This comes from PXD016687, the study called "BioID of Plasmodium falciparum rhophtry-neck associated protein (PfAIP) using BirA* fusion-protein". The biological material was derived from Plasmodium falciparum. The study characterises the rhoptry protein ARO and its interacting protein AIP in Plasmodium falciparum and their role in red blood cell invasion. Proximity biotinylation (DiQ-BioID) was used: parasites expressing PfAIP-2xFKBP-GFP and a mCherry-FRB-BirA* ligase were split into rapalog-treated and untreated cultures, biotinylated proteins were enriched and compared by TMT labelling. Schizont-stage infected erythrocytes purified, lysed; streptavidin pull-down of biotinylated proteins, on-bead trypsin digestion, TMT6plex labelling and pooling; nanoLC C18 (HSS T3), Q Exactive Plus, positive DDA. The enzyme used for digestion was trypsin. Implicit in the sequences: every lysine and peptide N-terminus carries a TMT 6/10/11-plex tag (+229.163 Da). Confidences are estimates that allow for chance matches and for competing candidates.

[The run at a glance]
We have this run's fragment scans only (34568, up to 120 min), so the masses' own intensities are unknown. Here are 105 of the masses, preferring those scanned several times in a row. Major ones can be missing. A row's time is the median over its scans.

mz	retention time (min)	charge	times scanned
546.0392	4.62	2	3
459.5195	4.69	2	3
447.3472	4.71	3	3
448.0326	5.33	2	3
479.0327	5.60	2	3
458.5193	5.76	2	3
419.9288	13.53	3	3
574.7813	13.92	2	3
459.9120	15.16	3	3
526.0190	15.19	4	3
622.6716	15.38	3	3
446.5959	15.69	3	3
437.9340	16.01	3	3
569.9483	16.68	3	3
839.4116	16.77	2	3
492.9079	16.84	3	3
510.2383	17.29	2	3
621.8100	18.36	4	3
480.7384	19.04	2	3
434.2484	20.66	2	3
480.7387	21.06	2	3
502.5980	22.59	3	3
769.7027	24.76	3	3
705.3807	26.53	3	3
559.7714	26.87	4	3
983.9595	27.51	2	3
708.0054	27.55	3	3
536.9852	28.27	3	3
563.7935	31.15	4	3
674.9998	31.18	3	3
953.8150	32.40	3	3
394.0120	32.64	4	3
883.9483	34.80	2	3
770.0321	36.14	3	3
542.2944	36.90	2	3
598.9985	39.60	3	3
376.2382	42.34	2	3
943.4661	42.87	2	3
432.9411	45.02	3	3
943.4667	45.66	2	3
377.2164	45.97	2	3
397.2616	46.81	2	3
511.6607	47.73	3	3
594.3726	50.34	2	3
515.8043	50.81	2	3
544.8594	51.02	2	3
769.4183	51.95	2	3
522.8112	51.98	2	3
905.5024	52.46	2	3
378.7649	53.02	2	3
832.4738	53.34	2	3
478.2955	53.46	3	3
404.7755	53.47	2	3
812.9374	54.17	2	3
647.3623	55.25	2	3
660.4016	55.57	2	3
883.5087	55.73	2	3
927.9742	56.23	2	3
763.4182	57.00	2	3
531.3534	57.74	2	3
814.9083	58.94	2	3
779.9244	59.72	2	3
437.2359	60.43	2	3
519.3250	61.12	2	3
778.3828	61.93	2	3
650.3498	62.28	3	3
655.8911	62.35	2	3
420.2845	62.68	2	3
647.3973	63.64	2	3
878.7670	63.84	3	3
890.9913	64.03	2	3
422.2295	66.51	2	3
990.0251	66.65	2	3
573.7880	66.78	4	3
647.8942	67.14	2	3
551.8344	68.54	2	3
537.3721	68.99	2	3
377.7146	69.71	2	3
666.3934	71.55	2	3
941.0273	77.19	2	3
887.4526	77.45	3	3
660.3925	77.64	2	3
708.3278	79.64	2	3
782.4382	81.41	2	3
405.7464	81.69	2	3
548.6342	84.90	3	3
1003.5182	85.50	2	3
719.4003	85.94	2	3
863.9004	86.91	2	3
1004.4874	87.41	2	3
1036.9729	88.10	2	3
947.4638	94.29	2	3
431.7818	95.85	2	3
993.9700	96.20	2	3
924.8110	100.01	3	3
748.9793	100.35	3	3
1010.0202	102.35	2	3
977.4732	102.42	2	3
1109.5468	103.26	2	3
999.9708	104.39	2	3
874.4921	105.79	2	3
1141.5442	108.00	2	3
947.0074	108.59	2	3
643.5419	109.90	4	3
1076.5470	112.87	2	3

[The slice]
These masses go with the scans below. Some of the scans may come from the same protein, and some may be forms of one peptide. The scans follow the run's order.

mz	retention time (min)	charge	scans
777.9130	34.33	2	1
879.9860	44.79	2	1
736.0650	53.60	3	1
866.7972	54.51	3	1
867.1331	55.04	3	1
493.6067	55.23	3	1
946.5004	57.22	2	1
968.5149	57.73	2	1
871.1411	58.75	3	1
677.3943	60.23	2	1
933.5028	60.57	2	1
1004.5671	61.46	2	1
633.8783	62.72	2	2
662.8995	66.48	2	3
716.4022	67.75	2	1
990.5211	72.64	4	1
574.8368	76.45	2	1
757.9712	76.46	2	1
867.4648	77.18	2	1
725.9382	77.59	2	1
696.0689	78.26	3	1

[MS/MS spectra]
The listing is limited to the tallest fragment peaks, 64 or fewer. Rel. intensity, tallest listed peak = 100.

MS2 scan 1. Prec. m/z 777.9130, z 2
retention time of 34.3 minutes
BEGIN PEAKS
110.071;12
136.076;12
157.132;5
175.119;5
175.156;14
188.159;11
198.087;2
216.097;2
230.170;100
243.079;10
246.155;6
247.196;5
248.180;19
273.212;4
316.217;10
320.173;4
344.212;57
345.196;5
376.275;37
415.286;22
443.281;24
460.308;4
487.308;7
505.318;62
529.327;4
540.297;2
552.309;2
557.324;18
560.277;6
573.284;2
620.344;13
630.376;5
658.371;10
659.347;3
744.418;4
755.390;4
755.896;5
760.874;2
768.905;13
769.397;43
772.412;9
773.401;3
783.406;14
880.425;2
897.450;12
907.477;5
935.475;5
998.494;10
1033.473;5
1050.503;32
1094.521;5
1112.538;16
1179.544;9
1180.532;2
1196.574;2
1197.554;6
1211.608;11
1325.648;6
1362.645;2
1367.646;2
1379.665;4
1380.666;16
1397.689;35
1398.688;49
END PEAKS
Marked peaks: 376.275 [y1], 505.318 [y2], 620.344 [y3], 783.406 [y4], 897.450 [y5], 998.494 [y6], 1112.538 [y7], 1211.608 [y8], 344.212 [b1], 443.281 [b2], 557.324 [b3], 658.371 [b4], 772.412 [b5], 935.475 [b6], 1050.503 [b7], 1179.544 [b8], 487.308 [y2-18], 880.425 [y5-17], 1094.521 [y7-18], 540.297 [b3-17], 755.390 [b5-17], 1033.473 [b7-17], 316.217 [a1], 415.286 [a2], 529.327 [a3], 630.376 [a4], 744.418 [a5], 907.477 [a6], 768.905 [precursor-18^2+], 769.397 [precursor-17^2+], 198.087 [int NT-18], 216.097 [int NT], 136.076 [imm Y], 230.170 [cleaved tag]
Candidate peptides: {"NVNTNYDEK": "confident"}
Source protein: RNA-binding protein, putative (PF3D7_0927600, Q8I2N3)

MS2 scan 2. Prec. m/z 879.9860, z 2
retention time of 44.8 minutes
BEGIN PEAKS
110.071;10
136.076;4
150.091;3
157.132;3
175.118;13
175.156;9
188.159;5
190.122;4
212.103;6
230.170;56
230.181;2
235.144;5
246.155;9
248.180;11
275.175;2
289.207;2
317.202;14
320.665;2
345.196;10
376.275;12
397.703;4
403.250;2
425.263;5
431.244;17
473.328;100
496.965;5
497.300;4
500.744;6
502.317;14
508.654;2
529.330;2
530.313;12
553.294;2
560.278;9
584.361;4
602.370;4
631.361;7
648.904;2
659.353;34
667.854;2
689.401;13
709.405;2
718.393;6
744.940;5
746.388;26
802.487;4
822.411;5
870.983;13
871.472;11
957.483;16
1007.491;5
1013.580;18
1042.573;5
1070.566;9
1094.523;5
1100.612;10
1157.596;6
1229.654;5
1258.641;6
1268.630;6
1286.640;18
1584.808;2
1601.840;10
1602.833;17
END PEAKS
Marked peaks: 376.275 [y1], 473.328 [y2], 602.370 [y3], 689.401 [y4], 802.487 [y5], 1013.580 [y7], 1100.612 [y8], 1229.654 [y9], 317.202 [b1], 431.244 [b2], 530.313 [b3], 659.353 [b4], 746.388 [b5], 957.483 [b7], 1070.566 [b8], 1157.596 [b9], 1286.640 [b10], 584.361 [y3-18], 1268.630 [b10-18], 289.207 [a1], 403.250 [a2], 502.317 [a3], 631.361 [a4], 718.393 [a5], 1042.573 [a8], 1258.641 [a10], 870.983 [precursor-18^2+], 871.472 [precursor-17^2+], 212.103 [int PN], 230.170 [cleaved tag]
Candidate peptides: {"SNVESPNISEPK": "confident"}
Source protein: Prefoldin subunit 2, putative (PF3D7_1416900, Q8ILS7)

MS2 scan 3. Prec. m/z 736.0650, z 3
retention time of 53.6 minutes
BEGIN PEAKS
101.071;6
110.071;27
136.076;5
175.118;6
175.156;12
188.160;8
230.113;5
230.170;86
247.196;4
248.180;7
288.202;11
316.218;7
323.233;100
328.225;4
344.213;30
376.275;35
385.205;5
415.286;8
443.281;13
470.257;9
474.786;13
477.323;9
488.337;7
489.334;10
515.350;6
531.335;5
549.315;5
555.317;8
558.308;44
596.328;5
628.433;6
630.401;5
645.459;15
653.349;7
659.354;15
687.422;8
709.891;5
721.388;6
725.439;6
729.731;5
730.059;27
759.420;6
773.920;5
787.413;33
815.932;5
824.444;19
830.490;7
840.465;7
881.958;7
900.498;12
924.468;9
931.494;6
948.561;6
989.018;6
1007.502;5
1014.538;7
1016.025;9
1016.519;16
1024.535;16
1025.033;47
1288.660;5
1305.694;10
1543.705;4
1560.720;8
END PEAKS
Marked peaks: 376.275 [y1], 645.459 [y3], 323.233 [y3^2+], 948.561 [y6], 474.786 [y6^2+], 596.328 [y8^2+], 1305.694 [y9], 653.349 [y9^2+], 709.891 [y10^2+], 773.920 [y11^2+], 824.444 [y12^2+], 881.958 [y13^2+], 931.494 [y14^2+], 344.213 [b1], 443.281 [b2], 558.308 [b3], 659.354 [b4], 787.413 [b5], 900.498 [b6], 1014.538 [b7], 1560.720 [b12], 515.350 [y2-17], 628.433 [y3-17], 830.490 [y5-17], 1288.660 [y9-17], 815.932 [y12-17^2+], 1543.705 [b12-17], 316.218 [a1], 415.286 [a2], 759.420 [a5], 729.731 [precursor-18^3+], 730.059 [precursor-17^3+], 230.113 [int TQ], 101.071 [imm Q], 230.170 [cleaved tag]
Candidate peptides: {"NVDTQINNETSDLRK isolated at M+1": "confident"}
Source protein: Kinesin-13, putative (PF3D7_1245100, Q8I4Y0)

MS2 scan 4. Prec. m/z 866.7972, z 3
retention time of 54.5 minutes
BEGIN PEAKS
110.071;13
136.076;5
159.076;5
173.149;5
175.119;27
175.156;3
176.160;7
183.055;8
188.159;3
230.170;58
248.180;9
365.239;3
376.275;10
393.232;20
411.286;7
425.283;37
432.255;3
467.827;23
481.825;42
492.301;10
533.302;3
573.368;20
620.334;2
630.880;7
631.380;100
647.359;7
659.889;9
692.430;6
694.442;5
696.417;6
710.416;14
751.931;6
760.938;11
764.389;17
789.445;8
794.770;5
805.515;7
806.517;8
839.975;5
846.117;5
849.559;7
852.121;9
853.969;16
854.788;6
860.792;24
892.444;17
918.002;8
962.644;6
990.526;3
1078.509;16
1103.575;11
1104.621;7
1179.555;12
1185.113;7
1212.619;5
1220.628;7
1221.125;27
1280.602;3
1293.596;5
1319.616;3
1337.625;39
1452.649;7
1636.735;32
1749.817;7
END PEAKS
Marked peaks: 175.119 [y1], 432.255 [y4], 533.302 [y5], 620.334 [y6], 764.389 [y8], 892.444 [y9], 1078.509 [y11], 1179.555 [y12], 1280.602 [y13], 1337.625 [y14], 1452.649 [y15], 1636.735 [y17], 1749.817 [y18], 1103.575 [y20^2+], 393.232 [b1], 492.301 [b2], 849.559 [b3], 425.283 [b3^2+], 962.644 [b4], 481.825 [b4^2+], 631.380 [b7^2+], 659.889 [b8^2+], 710.416 [b9^2+], 760.938 [b10^2+], 789.445 [b11^2+], 853.969 [b12^2+], 918.002 [b13^2+], 1319.616 [y14-18], 751.931 [b10-18^2+], 365.239 [a1], 860.792 [precursor-18^3+], 159.076 [int GT], 136.076 [imm Y], 230.170 [cleaved tag]
Candidate peptides: {"YVKLPSN(+0.98)GTTGEQGSSTGTVR": "confident"}
Source protein: Serine-repeat antigen protein 5 (SERA5, Q9TY95)

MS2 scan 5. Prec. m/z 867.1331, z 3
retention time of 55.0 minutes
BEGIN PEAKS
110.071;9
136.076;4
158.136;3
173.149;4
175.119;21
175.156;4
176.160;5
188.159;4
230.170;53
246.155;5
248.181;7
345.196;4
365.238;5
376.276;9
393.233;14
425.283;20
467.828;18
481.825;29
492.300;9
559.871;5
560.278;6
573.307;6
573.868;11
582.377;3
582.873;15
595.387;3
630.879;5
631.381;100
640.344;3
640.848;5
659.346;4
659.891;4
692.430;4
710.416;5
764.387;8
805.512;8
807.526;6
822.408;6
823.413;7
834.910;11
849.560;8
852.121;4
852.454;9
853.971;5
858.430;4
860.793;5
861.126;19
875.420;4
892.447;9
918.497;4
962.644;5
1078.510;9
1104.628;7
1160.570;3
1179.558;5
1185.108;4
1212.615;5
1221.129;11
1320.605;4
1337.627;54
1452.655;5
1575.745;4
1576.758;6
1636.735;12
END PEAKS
Marked peaks: 175.119 [y1], 764.387 [y8], 892.447 [y9], 1078.510 [y11], 1179.558 [y12], 1337.627 [y14], 1452.655 [y15], 1636.735 [y17], 875.420 [y18^2+], 393.233 [b1], 492.300 [b2], 849.560 [b3], 425.283 [b3^2+], 962.644 [b4], 481.825 [b4^2+], 573.868 [b6^2+], 631.381 [b7^2+], 659.891 [b8^2+], 710.416 [b9^2+], 853.971 [b12^2+], 1320.605 [y14-17], 365.238 [a1], 860.793 [precursor-18^3+], 861.126 [precursor-17^3+], 136.076 [imm Y], 230.170 [cleaved tag]
Candidate peptides: {"YVKLPSN(+0.98)GTTGEQGSSTGTVR isolated at M+1": "probable"}
Source protein: Serine-repeat antigen protein 5 (SERA5, Q9TY95)

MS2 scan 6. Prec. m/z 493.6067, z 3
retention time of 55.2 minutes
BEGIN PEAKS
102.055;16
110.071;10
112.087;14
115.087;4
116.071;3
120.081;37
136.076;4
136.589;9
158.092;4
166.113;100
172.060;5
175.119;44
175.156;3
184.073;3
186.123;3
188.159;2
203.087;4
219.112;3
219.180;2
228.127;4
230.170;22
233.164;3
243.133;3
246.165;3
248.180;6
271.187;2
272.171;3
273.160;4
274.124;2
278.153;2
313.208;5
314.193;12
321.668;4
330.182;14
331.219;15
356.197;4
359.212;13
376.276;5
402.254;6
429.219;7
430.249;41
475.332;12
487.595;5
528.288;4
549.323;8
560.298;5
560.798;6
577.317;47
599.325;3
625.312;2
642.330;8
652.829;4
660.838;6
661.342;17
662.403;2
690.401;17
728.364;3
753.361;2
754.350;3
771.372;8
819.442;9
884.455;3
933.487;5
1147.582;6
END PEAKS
Marked peaks: 175.119 [y1], 331.219 [y2], 166.113 [y2^2+], 273.160 [y4^2+], 330.182 [y5^2+], 560.298 [y9^2+], 359.212 [b1], 430.249 [b2], 577.317 [b3], 690.401 [b4], 819.442 [b5], 933.487 [b6], 1147.582 [b8], 158.092 [y1-17], 313.208 [y2-18], 314.193 [y2-17], 429.219 [y3-17], 528.288 [y4-17], 642.330 [y5-17], 321.668 [y5-17^2+], 771.372 [y6-17], 884.455 [y7-17], 402.254 [a2], 549.323 [a3], 662.403 [a4], 487.595 [precursor-17^3+], 219.112 [int AF], 243.133 [int LE], 102.055 [imm E], 112.087 [imm R-17], 120.081 [imm F], 230.170 [cleaved tag], 560.798 [y9^2+ 13C]
Candidate peptides: {"EAFLENVDRR isolated at M+1": "confident"}
Source protein: Uncharacterized protein (PF3D7_1451200, Q8IKW4)

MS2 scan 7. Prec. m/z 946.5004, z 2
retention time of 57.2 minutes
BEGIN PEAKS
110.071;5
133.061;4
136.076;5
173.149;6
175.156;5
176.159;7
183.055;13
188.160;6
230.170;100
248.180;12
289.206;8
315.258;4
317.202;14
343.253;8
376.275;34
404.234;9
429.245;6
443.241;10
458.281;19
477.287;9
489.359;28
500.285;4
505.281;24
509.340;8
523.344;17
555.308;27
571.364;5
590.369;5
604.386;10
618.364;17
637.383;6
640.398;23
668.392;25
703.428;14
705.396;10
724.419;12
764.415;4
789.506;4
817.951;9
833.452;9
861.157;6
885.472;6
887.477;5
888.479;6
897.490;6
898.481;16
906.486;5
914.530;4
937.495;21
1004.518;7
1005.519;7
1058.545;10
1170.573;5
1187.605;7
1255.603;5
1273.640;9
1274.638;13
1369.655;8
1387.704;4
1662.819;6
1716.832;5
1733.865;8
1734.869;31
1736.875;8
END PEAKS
Marked peaks: 376.275 [y1], 523.344 [y2], 637.383 [y3], 724.419 [y4], 887.477 [y5], 1058.545 [y7], 1273.640 [y9], 317.202 [b1], 404.234 [b2], 505.281 [b3], 618.364 [b4], 705.396 [b5], 833.452 [b6], 1004.518 [b8], 289.206 [a1], 477.287 [a3], 590.369 [a4], 937.495 [precursor-17^2+], 136.076 [imm Y], 230.170 [cleaved tag], 888.479 [y5 13C], 1005.519 [b8 13C], 1274.638 [y9 13C]
Candidate peptides: {"SSTLSQGNYSNFK isolated at M+1": "possible", "SSTLSQGN(+0.98)YSNFK": "unlikely", "SSTLSQ(+0.98)GNYSNFK": "unlikely"}
Source protein: Plasmodium RESA N-terminal domain-containing protein (PF3D7_1401600, Q8IM73)

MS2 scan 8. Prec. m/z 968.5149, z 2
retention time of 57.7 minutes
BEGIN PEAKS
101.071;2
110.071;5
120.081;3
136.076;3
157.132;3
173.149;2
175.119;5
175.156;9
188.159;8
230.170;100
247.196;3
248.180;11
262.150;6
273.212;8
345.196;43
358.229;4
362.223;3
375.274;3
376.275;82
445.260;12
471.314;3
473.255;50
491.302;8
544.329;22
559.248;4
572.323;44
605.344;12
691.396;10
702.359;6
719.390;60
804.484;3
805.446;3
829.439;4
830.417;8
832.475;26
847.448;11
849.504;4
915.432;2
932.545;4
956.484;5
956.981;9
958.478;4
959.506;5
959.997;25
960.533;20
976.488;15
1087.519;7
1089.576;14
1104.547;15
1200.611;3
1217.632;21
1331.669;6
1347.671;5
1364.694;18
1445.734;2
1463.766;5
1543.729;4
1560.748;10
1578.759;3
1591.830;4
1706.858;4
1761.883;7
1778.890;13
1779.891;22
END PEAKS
Marked peaks: 376.275 [y1], 491.302 [y2], 605.344 [y3], 847.448 [y5], 976.488 [y6], 1104.547 [y7], 1364.694 [y9], 1463.766 [y10], 1591.830 [y11], 345.196 [b1], 473.255 [b2], 572.323 [b3], 719.390 [b4], 832.475 [b5], 960.533 [b6], 1089.576 [b7], 1217.632 [b8], 1331.669 [b9], 1560.748 [b11], 829.439 [y5-18], 830.417 [y5-17], 958.478 [y6-18], 1087.519 [y7-17], 1347.671 [y9-17], 702.359 [b4-17], 1200.611 [b8-17], 1543.729 [b11-17], 445.260 [a2], 544.329 [a3], 691.396 [a4], 804.484 [a5], 932.545 [a6], 959.506 [precursor-18^2+], 959.997 [precursor-17^2+], 101.071 [imm Q], 120.081 [imm F], 230.170 [cleaved tag]
Candidate peptides: {"DQVFLQEQNNDK": "confident"}
Source protein: SWIB/MDM2 domain-containing protein (PF3D7_0611400, C6KSV9)

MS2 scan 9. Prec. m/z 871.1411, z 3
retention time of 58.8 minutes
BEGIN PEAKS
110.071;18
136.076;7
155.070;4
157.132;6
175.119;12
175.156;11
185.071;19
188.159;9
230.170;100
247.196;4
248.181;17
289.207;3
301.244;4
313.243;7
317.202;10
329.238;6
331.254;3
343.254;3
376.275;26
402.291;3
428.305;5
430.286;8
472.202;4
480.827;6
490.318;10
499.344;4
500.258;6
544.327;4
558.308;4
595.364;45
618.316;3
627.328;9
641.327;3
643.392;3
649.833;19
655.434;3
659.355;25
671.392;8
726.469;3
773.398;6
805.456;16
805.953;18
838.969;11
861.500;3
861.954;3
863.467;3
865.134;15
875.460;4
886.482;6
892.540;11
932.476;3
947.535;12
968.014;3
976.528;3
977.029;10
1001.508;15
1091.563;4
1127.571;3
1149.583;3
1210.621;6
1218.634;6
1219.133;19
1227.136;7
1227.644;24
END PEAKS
Marked peaks: 376.275 [y1], 490.318 [y2], 861.500 [y6], 805.456 [y10^2+], 976.528 [y13^2+], 317.202 [b1], 430.286 [b2], 544.327 [b3], 659.355 [b4], 773.398 [b5], 886.482 [b6], 1001.508 [b7], 875.460 [b11^2+], 932.476 [b12^2+], 643.392 [y4-17], 968.014 [y13-17^2+], 289.207 [a1], 402.291 [a2], 865.134 [precursor-17^3+], 136.076 [imm Y], 230.170 [cleaved tag], 805.953 [y10^2+ 13C], 977.029 [y13^2+ 13C]
Candidate peptides: {"SLNDNIDYNKNNSGLNK isolated at M+1": "possible", "SLNDNIDYNKN(+0.98)NSGLNK": "unlikely", "SLNDNIDYNKNN(+0.98)SGLNK": "unlikely"}
Source protein: Chorein N-terminal domain-containing protein (PF3D7_0522400, C0H4F8)

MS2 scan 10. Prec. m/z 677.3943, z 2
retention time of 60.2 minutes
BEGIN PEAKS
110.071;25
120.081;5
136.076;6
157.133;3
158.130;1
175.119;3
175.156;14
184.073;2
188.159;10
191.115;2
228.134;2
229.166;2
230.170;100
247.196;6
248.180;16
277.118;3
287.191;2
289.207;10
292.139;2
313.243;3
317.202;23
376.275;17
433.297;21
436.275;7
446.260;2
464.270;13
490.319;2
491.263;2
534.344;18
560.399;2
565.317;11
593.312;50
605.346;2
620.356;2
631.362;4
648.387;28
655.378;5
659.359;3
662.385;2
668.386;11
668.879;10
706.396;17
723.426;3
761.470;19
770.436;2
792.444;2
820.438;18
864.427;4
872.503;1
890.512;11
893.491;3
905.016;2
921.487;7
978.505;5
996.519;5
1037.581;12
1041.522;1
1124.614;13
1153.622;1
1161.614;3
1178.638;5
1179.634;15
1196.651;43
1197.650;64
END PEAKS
Marked peaks: 376.275 [y1], 433.297 [y2], 534.344 [y3], 648.387 [y4], 761.470 [y5], 890.512 [y6], 1037.581 [y7], 317.202 [b1], 464.270 [b2], 593.312 [b3], 706.396 [b4], 820.438 [b5], 921.487 [b6], 978.505 [b7], 631.362 [y4-17], 872.503 [y6-18], 446.260 [b2-18], 289.207 [a1], 436.275 [a2], 565.317 [a3], 792.444 [a5], 893.491 [a6], 668.386 [precursor-18^2+], 668.879 [precursor-17^2+], 228.134 [int IN], 277.118 [int FE], 120.081 [imm F], 230.170 [cleaved tag]
Candidate peptides: {"SFEINTGK": "confident"}
Source protein: E3 ubiquitin-protein ligase, putative (PF3D7_1004300, Q8IJZ4)

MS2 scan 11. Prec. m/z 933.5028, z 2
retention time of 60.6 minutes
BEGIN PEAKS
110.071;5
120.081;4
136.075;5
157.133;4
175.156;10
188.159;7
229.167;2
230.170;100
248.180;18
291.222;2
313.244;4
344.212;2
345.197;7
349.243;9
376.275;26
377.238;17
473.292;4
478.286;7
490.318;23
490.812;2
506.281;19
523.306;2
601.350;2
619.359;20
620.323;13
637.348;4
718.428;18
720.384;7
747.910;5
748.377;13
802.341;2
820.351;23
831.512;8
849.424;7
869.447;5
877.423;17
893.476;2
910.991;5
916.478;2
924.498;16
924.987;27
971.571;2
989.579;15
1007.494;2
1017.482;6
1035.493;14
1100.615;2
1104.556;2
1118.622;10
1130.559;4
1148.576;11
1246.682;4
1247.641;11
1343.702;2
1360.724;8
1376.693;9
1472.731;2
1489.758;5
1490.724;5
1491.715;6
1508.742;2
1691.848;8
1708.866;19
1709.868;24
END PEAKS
Marked peaks: 376.275 [y1], 490.318 [y2], 619.359 [y3], 718.428 [y4], 831.512 [y5], 989.579 [y7], 1118.622 [y8], 1246.682 [y9], 1360.724 [y10], 1489.758 [y11], 377.238 [b1], 506.281 [b2], 620.323 [b3], 748.377 [b4], 877.423 [b5], 1035.493 [b7], 1148.576 [b8], 1247.641 [b9], 1376.693 [b10], 1490.724 [b11], 473.292 [y2-17], 601.350 [y3-18], 971.571 [y7-18], 1100.615 [y8-18], 1343.702 [y10-17], 1017.482 [b7-18], 1130.559 [b8-18], 1472.731 [b11-18], 349.243 [a1], 478.286 [a2], 720.384 [a4], 849.424 [a5], 1007.494 [a7], 924.498 [precursor-18^2+], 924.987 [precursor-17^2+], 120.081 [imm F], 230.170 [cleaved tag], 1491.715 [b11 13C]
Candidate peptides: {"FENQEGTIVENK": "confident"}
Source protein: Sarcalumenin/eps15 homolog (PAST-1, O96909)

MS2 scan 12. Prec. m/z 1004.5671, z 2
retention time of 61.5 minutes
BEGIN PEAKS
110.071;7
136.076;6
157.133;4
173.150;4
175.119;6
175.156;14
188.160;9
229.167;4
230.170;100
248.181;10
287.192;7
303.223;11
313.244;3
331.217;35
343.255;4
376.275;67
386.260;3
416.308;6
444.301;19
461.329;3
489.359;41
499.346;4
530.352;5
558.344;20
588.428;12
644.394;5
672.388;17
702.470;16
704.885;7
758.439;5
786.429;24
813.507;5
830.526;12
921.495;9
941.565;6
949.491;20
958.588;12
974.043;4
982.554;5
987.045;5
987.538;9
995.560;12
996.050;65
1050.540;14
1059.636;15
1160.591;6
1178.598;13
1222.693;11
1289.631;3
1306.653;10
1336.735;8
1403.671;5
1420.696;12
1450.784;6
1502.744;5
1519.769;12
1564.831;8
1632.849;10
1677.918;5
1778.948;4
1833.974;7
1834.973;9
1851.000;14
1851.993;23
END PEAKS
Marked peaks: 376.275 [y1], 489.359 [y2], 588.428 [y3], 702.470 [y4], 830.526 [y5], 958.588 [y6], 1059.636 [y7], 1222.693 [y8], 1336.735 [y9], 1450.784 [y10], 1564.831 [y11], 1677.918 [y12], 331.217 [b1], 444.301 [b2], 558.344 [b3], 672.388 [b4], 786.429 [b5], 949.491 [b6], 1050.540 [b7], 1178.598 [b8], 1306.653 [b9], 1420.696 [b10], 1519.769 [b11], 1632.849 [b12], 813.507 [y5-17], 941.565 [y6-17], 1160.591 [b8-18], 1289.631 [b9-17], 1403.671 [b10-17], 1502.744 [b11-17], 303.223 [a1], 416.308 [a2], 530.352 [a3], 644.394 [a4], 758.439 [a5], 921.495 [a6], 995.560 [precursor-18^2+], 996.050 [precursor-17^2+], 136.076 [imm Y], 230.170 [cleaved tag]
Candidate peptides: {"TLNNNYTQQNVLK": "confident"}
Source protein: SWIB/MDM2 domain-containing protein (PF3D7_0611400, C6KSV9)

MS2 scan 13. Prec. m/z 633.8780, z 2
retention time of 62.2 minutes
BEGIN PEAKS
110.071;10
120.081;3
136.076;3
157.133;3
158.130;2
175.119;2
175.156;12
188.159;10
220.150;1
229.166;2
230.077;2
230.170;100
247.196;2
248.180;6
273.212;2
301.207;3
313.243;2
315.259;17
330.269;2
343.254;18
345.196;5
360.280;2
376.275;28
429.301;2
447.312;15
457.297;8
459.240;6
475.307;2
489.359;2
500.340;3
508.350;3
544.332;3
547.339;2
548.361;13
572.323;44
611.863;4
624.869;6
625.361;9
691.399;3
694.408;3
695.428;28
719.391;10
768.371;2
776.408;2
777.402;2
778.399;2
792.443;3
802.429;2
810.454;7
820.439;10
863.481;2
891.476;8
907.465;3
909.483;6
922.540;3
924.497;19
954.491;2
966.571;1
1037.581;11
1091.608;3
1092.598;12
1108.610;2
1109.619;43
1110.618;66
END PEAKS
Marked peaks: 376.275 [y1], 447.312 [y2], 548.361 [y3], 695.428 [y4], 810.454 [y5], 924.497 [y6], 343.254 [b1], 457.297 [b2], 572.323 [b3], 719.391 [b4], 820.439 [b5], 891.476 [b6], 792.443 [y5-18], 907.465 [y6-17], 802.429 [b5-18], 315.259 [a1], 429.301 [a2], 544.332 [a3], 691.399 [a4], 863.481 [a6], 624.869 [precursor-18^2+], 625.361 [precursor-17^2+], 230.077 [int ND], 120.081 [imm F], 230.170 [cleaved tag]
Candidate peptides: {"INDFTAK": "confident"}
Source protein: Kelch domain-containing protein (PF3D7_1210600, Q8I5U3)

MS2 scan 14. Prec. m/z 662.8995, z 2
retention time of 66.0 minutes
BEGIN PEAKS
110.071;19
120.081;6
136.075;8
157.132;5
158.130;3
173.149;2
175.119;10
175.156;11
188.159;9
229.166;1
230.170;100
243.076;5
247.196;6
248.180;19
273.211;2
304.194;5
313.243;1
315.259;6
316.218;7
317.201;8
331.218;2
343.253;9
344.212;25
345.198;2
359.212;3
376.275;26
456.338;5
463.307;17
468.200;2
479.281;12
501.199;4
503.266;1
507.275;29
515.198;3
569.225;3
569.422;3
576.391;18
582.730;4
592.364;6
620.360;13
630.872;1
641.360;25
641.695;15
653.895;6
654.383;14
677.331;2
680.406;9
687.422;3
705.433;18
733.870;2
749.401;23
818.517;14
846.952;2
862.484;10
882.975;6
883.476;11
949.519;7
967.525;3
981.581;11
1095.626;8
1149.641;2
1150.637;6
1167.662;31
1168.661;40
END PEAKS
Marked peaks: 376.275 [y1], 463.307 [y2], 576.391 [y3], 705.433 [y4], 818.517 [y5], 981.581 [y6], 344.212 [b1], 507.275 [b2], 620.360 [b3], 749.401 [b4], 862.484 [b5], 949.519 [b6], 687.422 [y4-18], 316.218 [a1], 479.281 [a2], 592.364 [a3], 653.895 [precursor-18^2+], 654.383 [precursor-17^2+], 136.075 [imm Y], 230.170 [cleaved tag]
Candidate peptides: {"NYIELSK": "possible", "NYLELSK": "possible"}
Source protein: Protein phosphatase PPM4, putative (PF3D7_1249300, Q8I4U1)

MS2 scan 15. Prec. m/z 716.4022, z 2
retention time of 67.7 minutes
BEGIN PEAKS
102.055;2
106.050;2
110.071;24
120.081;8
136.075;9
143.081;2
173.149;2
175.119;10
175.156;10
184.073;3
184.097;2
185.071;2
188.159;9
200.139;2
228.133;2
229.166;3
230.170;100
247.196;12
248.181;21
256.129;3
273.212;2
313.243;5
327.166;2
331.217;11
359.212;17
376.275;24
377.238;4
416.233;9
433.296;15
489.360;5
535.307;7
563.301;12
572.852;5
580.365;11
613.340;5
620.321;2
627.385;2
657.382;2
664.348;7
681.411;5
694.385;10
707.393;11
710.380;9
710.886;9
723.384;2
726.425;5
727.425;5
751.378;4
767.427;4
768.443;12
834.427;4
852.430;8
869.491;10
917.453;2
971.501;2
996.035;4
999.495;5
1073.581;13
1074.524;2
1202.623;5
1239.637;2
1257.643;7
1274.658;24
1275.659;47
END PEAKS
Marked peaks: 376.275 [y1], 433.296 [y2], 580.365 [y3], 681.411 [y4], 768.443 [y5], 869.491 [y6], 1073.581 [y8], 359.212 [b1], 416.233 [b2], 563.301 [b3], 664.348 [b4], 751.378 [b5], 852.430 [b6], 999.495 [b7], 331.217 [a1], 535.307 [a3], 723.384 [a5], 971.501 [a7], 707.393 [precursor-18^2+], 102.055 [imm E], 120.081 [imm F], 230.170 [cleaved tag]
Candidate peptides: {"EGFTSTFGK": "confident"}
Source protein: Kinesin-13, putative (PF3D7_1245100, Q8I4Y0)

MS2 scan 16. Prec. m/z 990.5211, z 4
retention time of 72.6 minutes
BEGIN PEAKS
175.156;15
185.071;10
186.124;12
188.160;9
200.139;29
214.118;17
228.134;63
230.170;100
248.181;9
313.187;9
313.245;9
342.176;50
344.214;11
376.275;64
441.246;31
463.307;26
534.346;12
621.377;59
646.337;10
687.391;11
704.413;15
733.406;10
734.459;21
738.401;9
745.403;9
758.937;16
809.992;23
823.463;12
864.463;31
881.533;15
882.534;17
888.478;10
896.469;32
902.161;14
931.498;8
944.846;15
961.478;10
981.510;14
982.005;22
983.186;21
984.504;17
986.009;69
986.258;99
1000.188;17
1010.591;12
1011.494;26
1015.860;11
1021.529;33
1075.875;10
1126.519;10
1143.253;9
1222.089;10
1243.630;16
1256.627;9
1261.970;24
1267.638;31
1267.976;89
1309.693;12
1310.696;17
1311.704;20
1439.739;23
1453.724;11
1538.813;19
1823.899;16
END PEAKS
Marked peaks: 376.275 [y1], 733.406 [y4], 896.469 [y5], 1011.494 [y6], 1126.519 [y7], 984.504 [y12^2+], 344.214 [b1], 646.337 [b4], 745.403 [b5], 961.478 [b7], 758.937 [b10^2+], 823.463 [b11^2+], 931.498 [b13^2+], 864.463 [b17^3+], 902.161 [b18^3+], 944.846 [b19^3+], 983.186 [b20^3+], 1021.529 [b21^3+], 1075.875 [b22^3+], 986.009 [precursor-17^4+], 230.170 [cleaved tag], 986.258 [precursor-17^4+ 13C]
Candidate peptides: {"NTSNVSEVVKESEEKNELQDDYNNEK isolated at M+1": "probable"}
Source protein: Protein phosphatase PPM4, putative (PF3D7_1249300, Q8I4U1)

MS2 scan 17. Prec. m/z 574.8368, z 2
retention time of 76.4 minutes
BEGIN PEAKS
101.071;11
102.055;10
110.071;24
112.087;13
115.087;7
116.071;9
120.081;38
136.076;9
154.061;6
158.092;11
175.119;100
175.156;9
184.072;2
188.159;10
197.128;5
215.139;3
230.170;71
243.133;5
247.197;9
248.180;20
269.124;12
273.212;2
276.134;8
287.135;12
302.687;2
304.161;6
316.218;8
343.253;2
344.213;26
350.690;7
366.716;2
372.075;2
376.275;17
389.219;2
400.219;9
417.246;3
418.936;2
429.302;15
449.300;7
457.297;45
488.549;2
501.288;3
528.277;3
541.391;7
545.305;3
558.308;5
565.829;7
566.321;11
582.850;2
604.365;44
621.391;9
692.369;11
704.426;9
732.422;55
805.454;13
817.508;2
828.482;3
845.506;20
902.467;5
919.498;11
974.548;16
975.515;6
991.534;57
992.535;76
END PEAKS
Marked peaks: 175.119 [y1], 304.161 [y2], 417.246 [y3], 545.305 [y4], 692.369 [y5], 805.454 [y6], 344.213 [b1], 457.297 [b2], 604.365 [b3], 732.422 [b4], 845.506 [b5], 974.548 [b6], 158.092 [y1-17], 287.135 [y2-17], 400.219 [y3-17], 528.277 [y4-17], 828.482 [b5-17], 316.218 [a1], 429.302 [a2], 704.426 [a4], 817.508 [a5], 565.829 [precursor-18^2+], 566.321 [precursor-17^2+], 215.139 [int LE-28], 243.133 [int LE], 276.134 [int FQ], 389.219 [int LFQ], 101.071 [imm Q], 102.055 [imm E], 112.087 [imm R-17], 120.081 [imm F], 230.170 [cleaved tag]
Candidate peptides: {"NLFQLER": "confident"}
Source protein: Chorein N-terminal domain-containing protein (PF3D7_0522400, C0H4F8)

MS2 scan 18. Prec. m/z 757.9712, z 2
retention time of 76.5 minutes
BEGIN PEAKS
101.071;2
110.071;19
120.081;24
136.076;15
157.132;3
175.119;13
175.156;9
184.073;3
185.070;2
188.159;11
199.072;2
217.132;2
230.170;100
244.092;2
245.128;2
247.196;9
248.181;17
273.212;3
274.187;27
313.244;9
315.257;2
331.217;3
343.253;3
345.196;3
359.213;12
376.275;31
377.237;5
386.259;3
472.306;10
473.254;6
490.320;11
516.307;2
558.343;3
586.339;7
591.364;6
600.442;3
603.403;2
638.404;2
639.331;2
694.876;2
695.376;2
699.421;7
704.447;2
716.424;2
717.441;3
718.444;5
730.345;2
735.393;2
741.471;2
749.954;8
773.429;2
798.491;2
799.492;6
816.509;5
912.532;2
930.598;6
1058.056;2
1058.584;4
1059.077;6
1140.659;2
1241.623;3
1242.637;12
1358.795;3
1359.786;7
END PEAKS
Marked peaks: 376.275 [y1], 490.320 [y2], 603.403 [y3], 717.441 [y4], 816.509 [y5], 359.213 [b1], 473.254 [b2], 586.339 [b3], 699.421 [b4], 798.491 [b5], 912.532 [b6], 472.306 [y2-18], 799.492 [y5-17], 331.217 [a1], 558.343 [a3], 230.170 [cleaved tag]
Candidate peptides: {"ENIIVNINK": "confident"}
Source protein: Uncharacterized protein (PF3D7_1451200, Q8IKW4)

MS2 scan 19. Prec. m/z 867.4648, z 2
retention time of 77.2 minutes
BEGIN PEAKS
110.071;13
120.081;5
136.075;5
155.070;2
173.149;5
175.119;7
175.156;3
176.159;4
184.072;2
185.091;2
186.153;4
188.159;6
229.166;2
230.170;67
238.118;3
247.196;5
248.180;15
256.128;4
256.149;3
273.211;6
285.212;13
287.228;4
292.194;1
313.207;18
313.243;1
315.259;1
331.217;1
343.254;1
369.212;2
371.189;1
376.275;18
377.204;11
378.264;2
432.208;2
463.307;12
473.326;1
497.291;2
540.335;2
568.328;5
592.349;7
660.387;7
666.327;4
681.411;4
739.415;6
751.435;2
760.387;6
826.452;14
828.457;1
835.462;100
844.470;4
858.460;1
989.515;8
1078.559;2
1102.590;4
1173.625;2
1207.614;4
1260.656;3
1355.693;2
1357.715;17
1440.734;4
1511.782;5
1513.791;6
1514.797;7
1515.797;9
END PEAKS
Marked peaks: 376.275 [y1], 463.307 [y2], 592.349 [y3], 739.415 [y4], 826.452 [y5], 989.515 [y6], 1102.590 [y7], 1173.625 [y8], 1260.656 [y9], 1357.715 [y10], 377.204 [b1], 497.291 [b3-64], 568.328 [b4-64], 681.411 [b5-64], 844.470 [b6-64], 1207.614 [b9-64], 835.462 [precursor-64^2+], 858.460 [precursor-18^2+], 238.118 [int PSA-18], 256.128 [int PSA], 369.212 [int PSAL], 120.081 [imm F], 136.075 [imm Y], 230.170 [cleaved tag]
Candidate peptides: {"M(+15.99)PSALYSFESK": "confident"}
Source protein: Kelch domain-containing protein (PF3D7_1210600, Q8I5U3)

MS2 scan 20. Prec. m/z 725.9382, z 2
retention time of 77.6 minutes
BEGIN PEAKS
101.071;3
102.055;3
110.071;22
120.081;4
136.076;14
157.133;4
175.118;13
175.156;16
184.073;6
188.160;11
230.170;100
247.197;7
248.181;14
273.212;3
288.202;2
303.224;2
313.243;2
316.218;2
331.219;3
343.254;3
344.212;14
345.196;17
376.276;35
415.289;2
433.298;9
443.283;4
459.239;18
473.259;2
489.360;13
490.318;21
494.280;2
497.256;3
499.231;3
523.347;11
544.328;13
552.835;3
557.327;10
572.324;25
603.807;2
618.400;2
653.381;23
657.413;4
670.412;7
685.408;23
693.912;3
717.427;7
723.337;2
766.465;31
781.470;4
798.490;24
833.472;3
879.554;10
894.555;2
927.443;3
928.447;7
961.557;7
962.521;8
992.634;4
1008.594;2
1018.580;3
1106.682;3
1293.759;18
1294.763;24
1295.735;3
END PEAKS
Marked peaks: 376.276 [y1], 433.298 [y2], 490.318 [y3], 653.381 [y4], 766.465 [y5], 879.554 [y6], 992.634 [y7], 1106.682 [y8], 345.196 [b1], 459.239 [b2], 572.324 [b3], 685.408 [b4], 798.490 [b5], 961.557 [b6], 1018.580 [b7], 415.289 [y2-18], 781.470 [b5-17], 544.328 [a3], 657.413 [a4], 717.427 [precursor-17^2+], 136.076 [imm Y], 230.170 [cleaved tag]
Candidate peptides: {"N(+0.98)NLILYGGK": "probable", "NN(+0.98)LILYGGK": "unlikely"}
Source protein: Kelch domain-containing protein (PF3D7_1210600, Q8I5U3)

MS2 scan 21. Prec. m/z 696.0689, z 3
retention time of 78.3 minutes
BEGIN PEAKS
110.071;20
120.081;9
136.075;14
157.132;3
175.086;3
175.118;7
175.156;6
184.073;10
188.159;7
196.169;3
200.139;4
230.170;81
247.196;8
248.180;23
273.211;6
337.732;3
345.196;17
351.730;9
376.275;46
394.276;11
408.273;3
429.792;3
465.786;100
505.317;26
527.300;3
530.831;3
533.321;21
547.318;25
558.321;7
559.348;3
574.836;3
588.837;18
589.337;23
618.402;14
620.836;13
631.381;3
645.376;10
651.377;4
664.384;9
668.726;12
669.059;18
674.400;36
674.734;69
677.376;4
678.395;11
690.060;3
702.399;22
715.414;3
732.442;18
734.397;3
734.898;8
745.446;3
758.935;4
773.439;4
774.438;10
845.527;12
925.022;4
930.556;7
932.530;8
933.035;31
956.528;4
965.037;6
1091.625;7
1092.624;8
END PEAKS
Marked peaks: 376.275 [y1], 505.317 [y2], 618.402 [y3], 732.442 [y4], 845.527 [y5], 345.196 [b1], 351.730 [b2^2+], 408.273 [b3^2+], 930.556 [b4], 465.786 [b4^2+], 547.318 [b5^2+], 620.836 [b6^2+], 677.376 [b7^2+], 734.397 [b8^2+], 715.414 [y4-17], 1091.625 [y7-64], 674.400 [precursor-64^3+], 690.060 [precursor-17^3+], 136.075 [imm Y], 230.170 [cleaved tag], 674.734 [precursor-64^3+ 13C], 734.898 [b8^2+ 13C], 1092.624 [y7-64 13C]
Candidate peptides: {"DKIDYM(+15.99)LNLEK isolated at M+1": "confident"}
Source protein: DNA-binding chaperone, putative (PF3D7_1216900, Q8I5N9)

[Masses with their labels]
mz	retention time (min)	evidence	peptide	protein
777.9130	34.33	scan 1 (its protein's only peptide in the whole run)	NVNTNYDEK	RNA-binding protein, putative (Q8I2N3) (rests on one peptide)
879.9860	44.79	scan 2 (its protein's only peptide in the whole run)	SNVESPNISEPK	Prefoldin subunit 2, putative (Q8ILS7) (rests on one peptide)
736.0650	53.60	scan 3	NVDTQINNETSDLRK isolated at M+1	Kinesin-13, putative (Q8I4Y0)
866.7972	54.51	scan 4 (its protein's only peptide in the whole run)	YVKLPSN(+0.98)GTTGEQGSSTGTVR	SERA5 (rests on one peptide)
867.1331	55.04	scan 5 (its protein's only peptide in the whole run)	YVKLPSN(+0.98)GTTGEQGSSTGTVR isolated at M+1	SERA5 (rests on one peptide)
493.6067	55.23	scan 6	EAFLENVDRR isolated at M+1	Uncharacterized protein (Q8IKW4)
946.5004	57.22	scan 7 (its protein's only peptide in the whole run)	SSTLSQGNYSNFK isolated at M+1 (modification uncertain)	Plasmodium RESA N-terminal domain-containing protein (Q8IM73) (rests on one peptide)
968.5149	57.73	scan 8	DQVFLQEQNNDK	SWIB/MDM2 domain-containing protein (C6KSV9)
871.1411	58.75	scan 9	SLNDNIDYNKNNSGLNK isolated at M+1 (modification uncertain)	Chorein N-terminal domain-containing protein (C0H4F8)
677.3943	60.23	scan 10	SFEINTGK	E3 ubiquitin-protein ligase, putative (Q8IJZ4)
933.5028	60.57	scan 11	FENQEGTIVENK	PAST-1
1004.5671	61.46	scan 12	TLNNNYTQQNVLK	SWIB/MDM2 domain-containing protein (C6KSV9)
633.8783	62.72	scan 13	INDFTAK	Kelch domain-containing protein (Q8I5U3)
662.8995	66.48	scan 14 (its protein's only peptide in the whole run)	NYIELSK (I or L uncertain)	Protein phosphatase PPM4, putative (Q8I4U1) (rests on one peptide)
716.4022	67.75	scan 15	EGFTSTFGK	Kinesin-13, putative (Q8I4Y0)
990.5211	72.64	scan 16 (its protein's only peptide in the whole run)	NTSNVSEVVKESEEKNELQDDYNNEK isolated at M+1	Protein phosphatase PPM4, putative (Q8I4U1) (rests on one peptide)
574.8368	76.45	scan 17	NLFQLER	Chorein N-terminal domain-containing protein (C0H4F8)
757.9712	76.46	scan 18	ENIIVNINK	Uncharacterized protein (Q8IKW4)
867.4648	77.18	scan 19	M(+15.99)PSALYSFESK	Kelch domain-containing protein (Q8I5U3)
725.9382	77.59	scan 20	N(+0.98)NLILYGGK (site uncertain)	Kelch domain-containing protein (Q8I5U3)
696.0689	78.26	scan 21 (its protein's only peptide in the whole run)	DKIDYM(+15.99)LNLEK isolated at M+1	DNA-binding chaperone, putative (Q8I5N9) (rests on one peptide)

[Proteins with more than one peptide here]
- Scans 3 and 15: 2 peptides of Kinesin-13, putative (PF3D7_1245100, Q8I4Y0). These scans cover residues 449-457 and 1214-1228 of its 1326 residues.
- Scans 6 and 18: 2 peptides of Uncharacterized protein (PF3D7_1451200, Q8IKW4). These scans cover residues 81-89 and 641-650 of its 1504 residues.
- Scans 8 and 12: 2 peptides of SWIB/MDM2 domain-containing protein (PF3D7_0611400, C6KSV9). These scans cover residues 525-536 and 689-701 of its 830 residues.
- Scans 9 and 17: 2 peptides of Chorein N-terminal domain-containing protein (PF3D7_0522400, C0H4F8). These scans cover residues 3102-3118 and 8126-8132 of its 9307 residues.
- Scans 13, 19 and 20: 3 peptides of Kelch domain-containing protein (PF3D7_1210600, Q8I5U3). These scans cover residues 502-510, 574-584 and 589-595 of its 1065 residues.
- Scans 14 and 16: 2 peptides of Protein phosphatase PPM4, putative (PF3D7_1249300, Q8I4U1). These scans cover residues 374-399 and 789-795 of its 1027 residues.